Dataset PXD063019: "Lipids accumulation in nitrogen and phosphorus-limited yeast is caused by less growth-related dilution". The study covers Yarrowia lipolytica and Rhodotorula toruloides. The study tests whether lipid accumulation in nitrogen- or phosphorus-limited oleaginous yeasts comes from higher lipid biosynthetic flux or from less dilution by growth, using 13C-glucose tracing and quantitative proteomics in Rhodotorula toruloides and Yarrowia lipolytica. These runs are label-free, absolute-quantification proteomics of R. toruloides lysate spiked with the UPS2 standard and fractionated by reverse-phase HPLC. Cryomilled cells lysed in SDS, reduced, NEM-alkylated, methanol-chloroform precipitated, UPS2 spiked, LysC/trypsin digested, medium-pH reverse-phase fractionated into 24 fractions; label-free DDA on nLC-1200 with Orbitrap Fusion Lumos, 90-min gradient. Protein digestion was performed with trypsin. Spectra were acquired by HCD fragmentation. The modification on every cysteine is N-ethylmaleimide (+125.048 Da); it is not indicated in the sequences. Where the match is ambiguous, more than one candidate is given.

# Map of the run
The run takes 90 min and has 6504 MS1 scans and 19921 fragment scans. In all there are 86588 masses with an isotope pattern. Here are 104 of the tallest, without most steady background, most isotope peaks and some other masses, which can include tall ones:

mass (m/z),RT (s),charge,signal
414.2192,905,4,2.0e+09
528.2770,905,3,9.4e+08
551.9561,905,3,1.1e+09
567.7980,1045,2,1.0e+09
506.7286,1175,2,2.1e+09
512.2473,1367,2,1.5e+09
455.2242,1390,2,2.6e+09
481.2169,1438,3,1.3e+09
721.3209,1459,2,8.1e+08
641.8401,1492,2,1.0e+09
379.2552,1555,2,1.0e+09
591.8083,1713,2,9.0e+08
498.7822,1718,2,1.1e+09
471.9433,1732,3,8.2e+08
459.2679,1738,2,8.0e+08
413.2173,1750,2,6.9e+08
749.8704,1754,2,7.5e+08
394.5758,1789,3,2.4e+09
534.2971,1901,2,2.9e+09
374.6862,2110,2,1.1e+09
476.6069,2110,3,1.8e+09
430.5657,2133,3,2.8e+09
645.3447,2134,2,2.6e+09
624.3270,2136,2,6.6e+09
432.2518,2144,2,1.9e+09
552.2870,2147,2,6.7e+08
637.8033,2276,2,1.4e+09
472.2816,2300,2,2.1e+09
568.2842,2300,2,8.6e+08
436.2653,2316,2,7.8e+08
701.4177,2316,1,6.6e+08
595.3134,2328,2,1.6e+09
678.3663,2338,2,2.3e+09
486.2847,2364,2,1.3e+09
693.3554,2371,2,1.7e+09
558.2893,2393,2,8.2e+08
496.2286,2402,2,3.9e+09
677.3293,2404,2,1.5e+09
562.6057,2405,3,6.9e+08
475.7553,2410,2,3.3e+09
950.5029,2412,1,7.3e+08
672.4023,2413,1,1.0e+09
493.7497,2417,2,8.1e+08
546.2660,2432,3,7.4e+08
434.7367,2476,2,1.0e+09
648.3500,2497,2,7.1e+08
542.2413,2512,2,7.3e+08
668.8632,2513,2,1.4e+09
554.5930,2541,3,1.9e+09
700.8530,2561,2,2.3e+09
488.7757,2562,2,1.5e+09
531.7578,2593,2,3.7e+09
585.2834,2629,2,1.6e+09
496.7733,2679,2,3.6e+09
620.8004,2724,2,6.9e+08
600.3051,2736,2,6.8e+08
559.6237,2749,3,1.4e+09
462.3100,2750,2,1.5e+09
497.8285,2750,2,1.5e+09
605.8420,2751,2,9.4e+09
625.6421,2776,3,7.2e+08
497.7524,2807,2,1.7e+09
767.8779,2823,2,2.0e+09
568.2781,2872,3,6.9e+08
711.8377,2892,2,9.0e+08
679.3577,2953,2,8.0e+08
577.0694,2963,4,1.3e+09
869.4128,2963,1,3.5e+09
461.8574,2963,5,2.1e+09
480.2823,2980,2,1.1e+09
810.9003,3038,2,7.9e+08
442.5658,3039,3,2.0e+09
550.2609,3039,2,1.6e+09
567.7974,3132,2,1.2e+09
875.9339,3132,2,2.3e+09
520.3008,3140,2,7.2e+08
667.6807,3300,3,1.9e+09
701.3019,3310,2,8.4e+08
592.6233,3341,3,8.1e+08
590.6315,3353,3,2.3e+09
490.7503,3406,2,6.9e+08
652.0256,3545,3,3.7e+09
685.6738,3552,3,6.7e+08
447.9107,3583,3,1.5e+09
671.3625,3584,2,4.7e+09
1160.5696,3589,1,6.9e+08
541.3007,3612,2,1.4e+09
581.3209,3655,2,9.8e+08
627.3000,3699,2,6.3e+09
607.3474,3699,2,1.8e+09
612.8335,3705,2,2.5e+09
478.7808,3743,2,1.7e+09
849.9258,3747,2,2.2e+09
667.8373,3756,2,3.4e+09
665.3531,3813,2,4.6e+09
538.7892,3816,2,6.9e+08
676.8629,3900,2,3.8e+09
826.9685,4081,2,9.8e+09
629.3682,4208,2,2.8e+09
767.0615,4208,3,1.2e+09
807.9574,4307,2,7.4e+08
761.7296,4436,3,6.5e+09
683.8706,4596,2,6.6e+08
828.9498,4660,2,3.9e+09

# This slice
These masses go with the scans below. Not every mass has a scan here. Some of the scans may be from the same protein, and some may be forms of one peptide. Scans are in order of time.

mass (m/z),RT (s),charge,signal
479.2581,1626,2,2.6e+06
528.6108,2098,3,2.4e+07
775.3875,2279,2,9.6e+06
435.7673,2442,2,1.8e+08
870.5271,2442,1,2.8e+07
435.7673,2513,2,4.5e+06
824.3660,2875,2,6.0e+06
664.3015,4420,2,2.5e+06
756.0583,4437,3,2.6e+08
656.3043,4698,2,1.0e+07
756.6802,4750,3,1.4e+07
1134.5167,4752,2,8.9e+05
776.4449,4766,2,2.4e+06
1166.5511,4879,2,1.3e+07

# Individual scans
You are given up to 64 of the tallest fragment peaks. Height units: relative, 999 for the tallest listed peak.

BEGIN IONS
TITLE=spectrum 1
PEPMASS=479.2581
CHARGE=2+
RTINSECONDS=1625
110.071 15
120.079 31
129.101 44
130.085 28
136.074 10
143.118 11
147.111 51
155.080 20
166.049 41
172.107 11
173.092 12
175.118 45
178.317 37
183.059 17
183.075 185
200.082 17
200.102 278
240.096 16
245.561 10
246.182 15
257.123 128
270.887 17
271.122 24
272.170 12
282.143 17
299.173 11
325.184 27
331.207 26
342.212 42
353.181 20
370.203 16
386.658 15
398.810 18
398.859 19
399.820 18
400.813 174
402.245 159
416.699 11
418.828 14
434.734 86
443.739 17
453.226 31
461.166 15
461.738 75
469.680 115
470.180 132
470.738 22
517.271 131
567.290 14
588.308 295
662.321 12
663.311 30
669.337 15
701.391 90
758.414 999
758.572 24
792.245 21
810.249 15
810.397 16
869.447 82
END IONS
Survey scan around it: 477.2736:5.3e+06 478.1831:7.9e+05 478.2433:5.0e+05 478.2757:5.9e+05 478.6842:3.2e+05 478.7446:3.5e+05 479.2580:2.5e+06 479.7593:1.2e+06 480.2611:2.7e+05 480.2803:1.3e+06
Peak assignments:
175.12  y1
331.21  y3
402.25  y4
517.27  y5
588.31  y6
701.39  y7
758.41  y8
443.74  y9++
200.10  b2
257.12  b3
370.20  b4
869.45  y9-NH3
434.73  y9-H2O++
183.08  b2-NH3
240.10  b3-NH3
353.18  b4-NH3
172.11  a2
342.21  a4
Ranking:
1. AQGLADAGVR (confidence 99%)
From: Cytidine deaminase-like protein (FGENESH: predicted gene_2.450, A0A0K3CA69)

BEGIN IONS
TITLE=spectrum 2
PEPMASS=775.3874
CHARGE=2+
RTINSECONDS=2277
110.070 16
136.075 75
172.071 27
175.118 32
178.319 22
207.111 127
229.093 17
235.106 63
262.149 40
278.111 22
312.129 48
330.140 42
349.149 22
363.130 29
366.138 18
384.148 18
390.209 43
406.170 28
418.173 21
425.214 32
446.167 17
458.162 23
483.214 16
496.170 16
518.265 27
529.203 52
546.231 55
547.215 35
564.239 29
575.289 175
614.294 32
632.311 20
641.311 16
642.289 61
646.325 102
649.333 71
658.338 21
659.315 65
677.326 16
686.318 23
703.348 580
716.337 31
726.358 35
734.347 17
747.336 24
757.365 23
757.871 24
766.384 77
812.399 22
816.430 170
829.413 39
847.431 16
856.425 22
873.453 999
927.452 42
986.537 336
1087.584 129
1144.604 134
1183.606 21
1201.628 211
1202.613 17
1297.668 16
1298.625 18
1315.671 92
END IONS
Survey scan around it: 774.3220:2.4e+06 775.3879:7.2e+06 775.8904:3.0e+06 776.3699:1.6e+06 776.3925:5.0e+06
Peak assignments:
175.12  y1
262.15  y2
390.21  y3
518.27  y4
575.29  y5
646.33  y6
703.35  y7
816.43  y8
873.45  y9
986.54  y10
1087.58  y11
1144.60  y12
1201.63  y13
1315.67  y14
658.34  y14++
235.11  b2
349.15  b3
406.17  b4
564.24  b6
677.33  b7
734.35  b8
847.43  b9
686.32  y7-NH3
856.43  y9-NH3
1183.61  y13-H2O
1297.67  y14-H2O
649.33  y14-H2O++
446.17  b5-NH3
546.23  b6-H2O
547.22  b6-NH3
659.32  b7-H2O
716.34  b8-H2O
829.41  b9-H2O
207.11  a2
766.38  precursor-H2O++
172.07  internal NG
229.09  internal NGG
278.11  internal YN
330.14  internal NGGT
136.08  Y immonium
Ranking:
1. AYNGGTIGLGAGQQSR (confidence 99%)
From: Cytidine deaminase-like protein (FGENESH: predicted gene_2.450, A0A0K3CA69)

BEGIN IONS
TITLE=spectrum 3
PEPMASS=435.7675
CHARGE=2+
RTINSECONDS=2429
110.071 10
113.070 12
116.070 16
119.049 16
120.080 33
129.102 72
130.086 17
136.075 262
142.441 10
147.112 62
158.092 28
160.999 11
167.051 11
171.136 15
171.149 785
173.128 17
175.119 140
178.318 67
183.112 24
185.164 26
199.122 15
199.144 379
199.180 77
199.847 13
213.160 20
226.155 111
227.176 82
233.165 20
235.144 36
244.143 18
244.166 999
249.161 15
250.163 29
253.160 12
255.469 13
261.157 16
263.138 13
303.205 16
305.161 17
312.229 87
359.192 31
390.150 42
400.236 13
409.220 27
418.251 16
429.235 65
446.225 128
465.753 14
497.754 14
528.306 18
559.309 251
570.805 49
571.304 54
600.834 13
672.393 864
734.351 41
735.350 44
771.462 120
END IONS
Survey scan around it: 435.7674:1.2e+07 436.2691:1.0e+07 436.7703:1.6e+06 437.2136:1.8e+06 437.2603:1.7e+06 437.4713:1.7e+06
Peak assignments:
147.11  y1
244.17  y2
359.19  y3
446.23  y4
559.31  y5
672.39  y6
771.46  y7
199.14  b2
312.23  b3
129.10  y1-H2O
130.09  y1-NH3
226.16  y2-H2O
171.15  a2
185.16  internal VI-CO
199.18  internal IL-CO
213.16  internal VI
227.18  internal IL
429.24  internal ILSD
Ranking:
1. VVILSDPK (confidence 99%)
From: Cytidine deaminase-like protein (FGENESH: predicted gene_2.450, A0A0K3CA69)

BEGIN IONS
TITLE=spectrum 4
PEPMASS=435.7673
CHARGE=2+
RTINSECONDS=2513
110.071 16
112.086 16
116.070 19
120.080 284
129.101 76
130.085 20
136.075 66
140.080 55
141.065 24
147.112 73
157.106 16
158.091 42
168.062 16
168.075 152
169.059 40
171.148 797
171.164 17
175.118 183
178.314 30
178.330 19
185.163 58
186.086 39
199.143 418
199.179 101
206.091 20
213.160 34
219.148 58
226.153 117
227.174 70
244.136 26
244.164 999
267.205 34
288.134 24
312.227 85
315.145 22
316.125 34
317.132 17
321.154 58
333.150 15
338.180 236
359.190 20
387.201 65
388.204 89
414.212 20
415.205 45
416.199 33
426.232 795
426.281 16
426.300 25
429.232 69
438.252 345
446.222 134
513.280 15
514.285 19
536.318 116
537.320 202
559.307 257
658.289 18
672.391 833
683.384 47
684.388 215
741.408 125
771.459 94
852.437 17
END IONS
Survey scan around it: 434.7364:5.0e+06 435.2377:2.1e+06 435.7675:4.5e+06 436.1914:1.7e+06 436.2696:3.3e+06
Same precursor as scan 3. Recurring here: scan 3's b3, y1, y2, y3, y4, y5, y6 and y7.
Peak assignments:
147.11  y1
244.16  y2
359.19  y3
446.22  y4
559.31  y5
672.39  y6
771.46  y7
199.14  b2
312.23  b3
129.10  y1-H2O
130.09  y1-NH3
226.15  y2-H2O
171.15  a2
185.16  internal VI-CO
199.18  internal IL-CO
213.16  internal VI
227.17  internal IL
429.23  internal ILSD
Ranking:
1. VVILSDPK (confidence 99%)
From: Cytidine deaminase-like protein (FGENESH: predicted gene_2.450, A0A0K3CA69)

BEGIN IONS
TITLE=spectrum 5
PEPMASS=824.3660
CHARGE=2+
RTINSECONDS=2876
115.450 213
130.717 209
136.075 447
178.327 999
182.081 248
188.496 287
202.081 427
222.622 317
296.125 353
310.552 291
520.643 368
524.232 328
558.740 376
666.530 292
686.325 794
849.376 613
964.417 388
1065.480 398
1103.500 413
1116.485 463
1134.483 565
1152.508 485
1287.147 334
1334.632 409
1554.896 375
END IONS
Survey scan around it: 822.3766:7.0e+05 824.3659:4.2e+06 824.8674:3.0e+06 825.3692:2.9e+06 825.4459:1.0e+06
Peak assignments:
182.08  y1
296.13  y2
686.33  b7
849.38  b8
964.42  b9
1065.48  b10
1152.51  b11
524.23  b10-H2O++
1134.48  b11-H2O
202.08  internal SN
136.08  Y immonium
Ranking:
1. AFSHTAAYDTSISNY (confidence 99%)
From: Cytidine deaminase-like protein (FGENESH: predicted gene_2.450, A0A0K3CA69)

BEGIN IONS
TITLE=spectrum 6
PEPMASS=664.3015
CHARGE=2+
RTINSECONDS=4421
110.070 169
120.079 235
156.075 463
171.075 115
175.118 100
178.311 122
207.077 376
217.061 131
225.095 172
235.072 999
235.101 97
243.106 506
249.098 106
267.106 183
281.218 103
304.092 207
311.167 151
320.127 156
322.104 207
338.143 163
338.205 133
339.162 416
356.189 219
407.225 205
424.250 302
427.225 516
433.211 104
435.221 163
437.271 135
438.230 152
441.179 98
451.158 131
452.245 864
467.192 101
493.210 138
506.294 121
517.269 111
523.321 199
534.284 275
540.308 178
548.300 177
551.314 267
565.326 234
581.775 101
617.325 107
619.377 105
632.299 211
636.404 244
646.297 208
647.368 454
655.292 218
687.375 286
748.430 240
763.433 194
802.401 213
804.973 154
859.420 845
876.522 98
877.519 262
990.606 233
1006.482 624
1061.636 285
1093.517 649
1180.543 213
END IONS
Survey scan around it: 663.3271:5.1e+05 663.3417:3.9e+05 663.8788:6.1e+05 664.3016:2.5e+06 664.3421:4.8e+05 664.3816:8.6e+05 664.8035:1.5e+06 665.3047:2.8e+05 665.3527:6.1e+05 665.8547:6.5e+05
Peak assignments:
156.08  y1
243.11  y2
356.19  y3
427.23  y4
540.31  y5
687.38  y6
802.40  y7
859.42  y8
1006.48  y9
1093.52  y10
1180.54  y11
235.07  b2
322.10  b3
225.10  y2-H2O
581.78  y11-H2O++
171.08  b2-CH4SO
217.06  b2-H2O
304.09  b3-H2O
451.16  b4-H2O
207.08  a2
632.30  precursor-CH4SO++
655.29  precursor-H2O++
110.07  H immonium
120.08  F immonium
Ranking:
1. M[+15.9949]SSFGDFIALSH (confidence 99%)
From: Cytidine deaminase-like protein (FGENESH: predicted gene_2.450, A0A0K3CA69)

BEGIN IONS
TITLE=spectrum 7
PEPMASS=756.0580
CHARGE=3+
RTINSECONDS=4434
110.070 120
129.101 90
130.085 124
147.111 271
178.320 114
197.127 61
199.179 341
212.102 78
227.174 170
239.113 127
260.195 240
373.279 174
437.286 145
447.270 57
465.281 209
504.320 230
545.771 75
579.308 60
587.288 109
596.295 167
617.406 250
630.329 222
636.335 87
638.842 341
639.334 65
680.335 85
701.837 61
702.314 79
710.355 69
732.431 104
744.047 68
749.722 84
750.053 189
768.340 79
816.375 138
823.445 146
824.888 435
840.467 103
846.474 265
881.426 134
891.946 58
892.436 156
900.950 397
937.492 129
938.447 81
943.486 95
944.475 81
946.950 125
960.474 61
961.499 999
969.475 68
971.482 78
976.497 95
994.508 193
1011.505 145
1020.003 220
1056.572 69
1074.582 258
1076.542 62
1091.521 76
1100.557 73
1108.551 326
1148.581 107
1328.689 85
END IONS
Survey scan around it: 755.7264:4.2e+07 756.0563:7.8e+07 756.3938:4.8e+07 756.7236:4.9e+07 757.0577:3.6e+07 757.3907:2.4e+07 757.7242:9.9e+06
Peak assignments: none made
Ranking: unidentified

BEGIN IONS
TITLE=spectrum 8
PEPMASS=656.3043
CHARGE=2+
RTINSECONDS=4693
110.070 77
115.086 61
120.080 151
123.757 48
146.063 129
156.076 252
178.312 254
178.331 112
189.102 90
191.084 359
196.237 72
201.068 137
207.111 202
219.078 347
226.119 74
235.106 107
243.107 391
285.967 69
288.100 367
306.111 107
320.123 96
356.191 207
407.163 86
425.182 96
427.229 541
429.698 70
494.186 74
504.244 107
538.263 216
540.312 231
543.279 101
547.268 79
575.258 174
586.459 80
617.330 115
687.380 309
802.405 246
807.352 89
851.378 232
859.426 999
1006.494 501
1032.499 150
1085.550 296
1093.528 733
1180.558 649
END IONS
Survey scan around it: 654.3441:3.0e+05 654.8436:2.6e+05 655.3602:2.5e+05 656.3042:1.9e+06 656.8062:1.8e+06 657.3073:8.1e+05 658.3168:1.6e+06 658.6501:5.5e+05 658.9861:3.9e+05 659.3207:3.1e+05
Against scan 6, the neutral mass is about 15.99 Da lighter. The peaks in common include scan 6's y4, y5, y6, y7, y8, y9, y10 and y11. Shifted by that mass: that scan's b2 to 219.08, b3 to 306.11.
Peak assignments:
156.08  y1
243.11  y2
356.19  y3
427.23  y4
540.31  y5
687.38  y6
802.41  y7
859.43  y8
1006.49  y9
1093.53  y10
547.27  y10++
1180.56  y11
219.08  b2
306.11  b3
538.26  y10-H2O++
201.07  b2-H2O
288.10  b3-H2O
191.08  a2
207.11  internal SF-CO
235.11  internal SF
320.12  internal FGD
110.07  H immonium
120.08  F immonium
Ranking:
1. MSSFGDFIALSH (confidence 99%)
From: Cytidine deaminase-like protein (FGENESH: predicted gene_2.450, A0A0K3CA69)

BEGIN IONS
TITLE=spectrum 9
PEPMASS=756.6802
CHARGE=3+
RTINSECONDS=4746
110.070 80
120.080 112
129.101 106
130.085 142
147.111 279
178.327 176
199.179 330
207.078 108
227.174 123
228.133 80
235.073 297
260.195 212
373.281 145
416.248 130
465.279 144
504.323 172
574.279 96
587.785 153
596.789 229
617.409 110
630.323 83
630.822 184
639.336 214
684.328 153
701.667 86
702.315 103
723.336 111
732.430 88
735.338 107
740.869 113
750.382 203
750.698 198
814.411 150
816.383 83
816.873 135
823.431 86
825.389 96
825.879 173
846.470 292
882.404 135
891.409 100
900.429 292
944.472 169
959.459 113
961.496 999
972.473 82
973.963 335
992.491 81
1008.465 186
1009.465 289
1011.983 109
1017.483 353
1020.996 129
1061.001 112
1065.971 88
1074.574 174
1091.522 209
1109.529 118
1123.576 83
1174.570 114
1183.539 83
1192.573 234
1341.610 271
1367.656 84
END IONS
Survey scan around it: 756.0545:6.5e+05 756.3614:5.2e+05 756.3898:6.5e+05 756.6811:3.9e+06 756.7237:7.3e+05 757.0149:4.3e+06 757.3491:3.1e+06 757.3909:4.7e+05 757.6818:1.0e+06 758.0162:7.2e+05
Relative to scan 6, the neutral mass is about 940.43 Da heavier. Shared peaks include scan 6's b2. Shifted by that mass: scan 6's y2 to 1183.54 (y10 here), y4 to 1367.66 (y12 here).
Peak assignments:
147.11  y1
416.25  y4
959.46  y8
1183.54  y10
1367.66  y12
684.33  y12++
740.87  y13++
814.41  y14++
900.43  y16++
973.96  y17++
1017.48  y18++
1061.00  y19++
235.07  b2
129.10  y1-H2O
130.09  y1-NH3
891.41  y16-H2O++
1008.47  y18-H2O++
207.08  a2
110.07  H immonium
120.08  F immonium
Ranking:
1. M[+15.9949]SSFGDFIALSHTCDVPTAK (confidence 99%)
From: Cytidine deaminase-like protein (FGENESH: predicted gene_2.450, A0A0K3CA69)

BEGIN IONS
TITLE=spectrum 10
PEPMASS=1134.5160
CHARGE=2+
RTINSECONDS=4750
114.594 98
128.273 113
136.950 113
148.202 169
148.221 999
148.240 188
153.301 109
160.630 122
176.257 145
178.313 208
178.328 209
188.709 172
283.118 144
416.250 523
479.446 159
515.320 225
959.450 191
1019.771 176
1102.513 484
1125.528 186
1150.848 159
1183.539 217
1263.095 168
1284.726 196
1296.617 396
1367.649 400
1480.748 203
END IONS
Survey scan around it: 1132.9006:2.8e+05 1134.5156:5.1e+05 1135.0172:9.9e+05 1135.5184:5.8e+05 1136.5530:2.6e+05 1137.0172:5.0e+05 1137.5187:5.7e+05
The same neutral mass as scan 9, at another charge and at about the same time. Recurring here: scan 9's y4, y8, y10 and y12.
Peak assignments:
416.25  y4
515.32  y5
959.45  y8
1183.54  y10
1296.62  y11
1367.65  y12
1480.75  y13
1102.51  precursor-CH4SO++
1125.53  precursor-H2O++
Ranking:
1. M[+15.9949]SSFGDFIALSHTCDVPTAK (confidence 90%)
From: Cytidine deaminase-like protein (FGENESH: predicted gene_2.450, A0A0K3CA69)

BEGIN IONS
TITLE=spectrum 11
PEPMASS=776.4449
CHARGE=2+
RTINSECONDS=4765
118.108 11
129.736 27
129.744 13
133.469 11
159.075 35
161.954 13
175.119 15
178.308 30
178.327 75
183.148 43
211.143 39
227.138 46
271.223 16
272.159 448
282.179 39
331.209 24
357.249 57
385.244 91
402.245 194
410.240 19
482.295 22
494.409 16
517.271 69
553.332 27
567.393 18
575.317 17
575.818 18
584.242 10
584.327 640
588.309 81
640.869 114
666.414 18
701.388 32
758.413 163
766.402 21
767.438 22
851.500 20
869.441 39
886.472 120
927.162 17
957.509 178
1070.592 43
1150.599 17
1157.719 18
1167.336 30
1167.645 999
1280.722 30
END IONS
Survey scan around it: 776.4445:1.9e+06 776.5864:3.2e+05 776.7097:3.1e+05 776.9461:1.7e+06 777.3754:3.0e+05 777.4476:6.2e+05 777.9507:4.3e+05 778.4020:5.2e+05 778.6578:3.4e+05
Compared with scan 1, this peptide measures about 594.37 Da heavier. Shared peaks include that scan's y1, y3, y4, y5, y6, y7 and y8. Shifted by that mass: scan 1's b3 to 851.50 (b9 here).
Peak assignments:
175.12  y1
331.21  y3
402.25  y4
517.27  y5
588.31  y6
701.39  y7
758.41  y8
886.47  y9
957.51  y10
1070.59  y11
1167.65  y12
584.33  y12++
1280.72  y13
640.87  y13++
159.08  b2
272.16  b3
385.24  b4
482.30  b5
666.41  b7
851.50  b9
869.44  y9-NH3
575.32  y12-H2O++
575.82  y12-NH3++
357.25  a4
767.44  precursor-H2O++
183.15  internal LP-CO
211.14  internal LP
282.18  internal PLA
410.24  internal PLAQ
Ranking:
1. TGLLPLAQGLADAGVR (confidence 99%)
From: Cytidine deaminase-like protein (FGENESH: predicted gene_2.450, A0A0K3CA69)

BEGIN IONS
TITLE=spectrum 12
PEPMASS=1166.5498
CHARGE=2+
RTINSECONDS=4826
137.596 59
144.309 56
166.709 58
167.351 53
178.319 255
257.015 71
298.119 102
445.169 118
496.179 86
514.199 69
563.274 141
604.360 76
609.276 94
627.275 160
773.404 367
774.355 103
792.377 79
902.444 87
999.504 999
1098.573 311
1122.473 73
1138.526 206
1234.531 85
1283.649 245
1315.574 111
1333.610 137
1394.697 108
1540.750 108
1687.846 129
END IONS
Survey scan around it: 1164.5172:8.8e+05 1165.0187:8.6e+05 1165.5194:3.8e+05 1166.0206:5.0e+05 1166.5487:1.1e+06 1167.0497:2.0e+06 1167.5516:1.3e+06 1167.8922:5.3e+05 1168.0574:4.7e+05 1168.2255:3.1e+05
Peak assignments:
563.27  y5
773.40  y7
902.44  y8
999.50  y9
1098.57  y10
1283.65  y12
1540.75  y14
1687.85  y15
445.17  b3
1234.53  b10
1333.61  b11
1394.70  y13-NH3
298.12  b2-H2O
514.20  b4-H2O
627.28  b5-H2O
774.36  b6-H2O
1315.57  b11-H2O
Ranking:
1. EWESLFEQGQVPEPLSAEEK (confidence 90%)
From: Cytidine deaminase-like protein (FGENESH: predicted gene_2.450, A0A0K3CA69)

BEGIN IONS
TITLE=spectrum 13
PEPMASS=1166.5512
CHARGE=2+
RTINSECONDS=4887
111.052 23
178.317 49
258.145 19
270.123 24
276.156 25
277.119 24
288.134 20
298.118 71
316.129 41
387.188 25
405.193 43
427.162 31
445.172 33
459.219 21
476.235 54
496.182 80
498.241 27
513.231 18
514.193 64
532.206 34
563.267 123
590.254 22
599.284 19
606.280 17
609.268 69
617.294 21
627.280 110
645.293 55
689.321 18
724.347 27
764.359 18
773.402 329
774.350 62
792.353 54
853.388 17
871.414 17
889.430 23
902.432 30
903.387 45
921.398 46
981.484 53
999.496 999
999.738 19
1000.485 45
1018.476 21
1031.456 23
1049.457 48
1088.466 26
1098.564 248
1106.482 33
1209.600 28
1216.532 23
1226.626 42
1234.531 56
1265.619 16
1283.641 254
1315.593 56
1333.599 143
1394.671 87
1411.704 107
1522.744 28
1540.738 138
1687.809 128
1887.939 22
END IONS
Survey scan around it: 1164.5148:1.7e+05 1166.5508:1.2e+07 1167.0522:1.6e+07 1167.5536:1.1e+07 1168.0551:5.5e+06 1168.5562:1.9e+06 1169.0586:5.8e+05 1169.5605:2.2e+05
Same precursor as scan 12. The peaks in common include that scan's b11, y5, y7, y8, y9, y10, y12 and y14.
Peak assignments:
276.16  y2
405.19  y3
476.24  y4
563.27  y5
773.40  y7
902.43  y8
999.50  y9
1098.56  y10
1226.63  y11
1283.64  y12
1411.70  y13
1540.74  y14
1687.81  y15
1887.94  y17
316.13  b2
445.17  b3
532.21  b4
645.29  b5
792.35  b6
921.40  b7
1049.46  b8
1106.48  b9
1234.53  b10
1333.60  b11
258.15  y2-H2O
387.19  y3-H2O
981.48  y9-H2O
1209.60  y11-NH3
1265.62  y12-H2O
1394.67  y13-NH3
1522.74  y14-H2O
1000.49  y18-NH3++
298.12  b2-H2O
427.16  b3-H2O
514.19  b4-H2O
627.28  b5-H2O
774.35  b6-H2O
903.39  b7-H2O
1031.46  b8-H2O
1088.47  b9-H2O
1216.53  b10-H2O
1315.59  b11-H2O
288.13  a2
617.29  a5
764.36  a6
277.12  internal FE
Ranking:
1. EWESLFEQGQVPEPLSAEEK (confidence 99%)
From: Cytidine deaminase-like protein (FGENESH: predicted gene_2.450, A0A0K3CA69)

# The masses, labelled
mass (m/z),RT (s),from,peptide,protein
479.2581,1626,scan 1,AQGLADAGVR,Cytidine deaminase-like protein (A0A0K3CA69)
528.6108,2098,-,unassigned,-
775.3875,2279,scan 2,AYNGGTIGLGAGQQSR,Cytidine deaminase-like protein (A0A0K3CA69)
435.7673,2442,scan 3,VVILSDPK,Cytidine deaminase-like protein (A0A0K3CA69)
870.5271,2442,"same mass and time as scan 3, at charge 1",VVILSDPK,Cytidine deaminase-like protein (A0A0K3CA69)
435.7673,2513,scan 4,VVILSDPK,Cytidine deaminase-like protein (A0A0K3CA69)
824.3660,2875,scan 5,AFSHTAAYDTSISNY,Cytidine deaminase-like protein (A0A0K3CA69)
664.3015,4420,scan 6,M[+15.9949]SSFGDFIALSH,Cytidine deaminase-like protein (A0A0K3CA69)
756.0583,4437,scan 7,unassigned,-
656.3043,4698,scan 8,MSSFGDFIALSH,Cytidine deaminase-like protein (A0A0K3CA69)
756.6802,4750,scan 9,M[+15.9949]SSFGDFIALSHTCDVPTAK,Cytidine deaminase-like protein (A0A0K3CA69)
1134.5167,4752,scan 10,M[+15.9949]SSFGDFIALSHTCDVPTAK,Cytidine deaminase-like protein (A0A0K3CA69)
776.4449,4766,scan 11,TGLLPLAQGLADAGVR,Cytidine deaminase-like protein (A0A0K3CA69)
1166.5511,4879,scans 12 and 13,EWESLFEQGQVPEPLSAEEK,Cytidine deaminase-like protein (A0A0K3CA69)

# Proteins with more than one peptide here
- Scans 1, 2, 3, 4, 5, 6, 8, 9, 10, 11, 12 and 13: 8 peptides of Cytidine deaminase-like protein (FGENESH: predicted gene_2.450, A0A0K3CA69). These scans cover residues 17-32, 145-152, 180-194, 332-351, 456-471 and 531-550 of its 619 residues.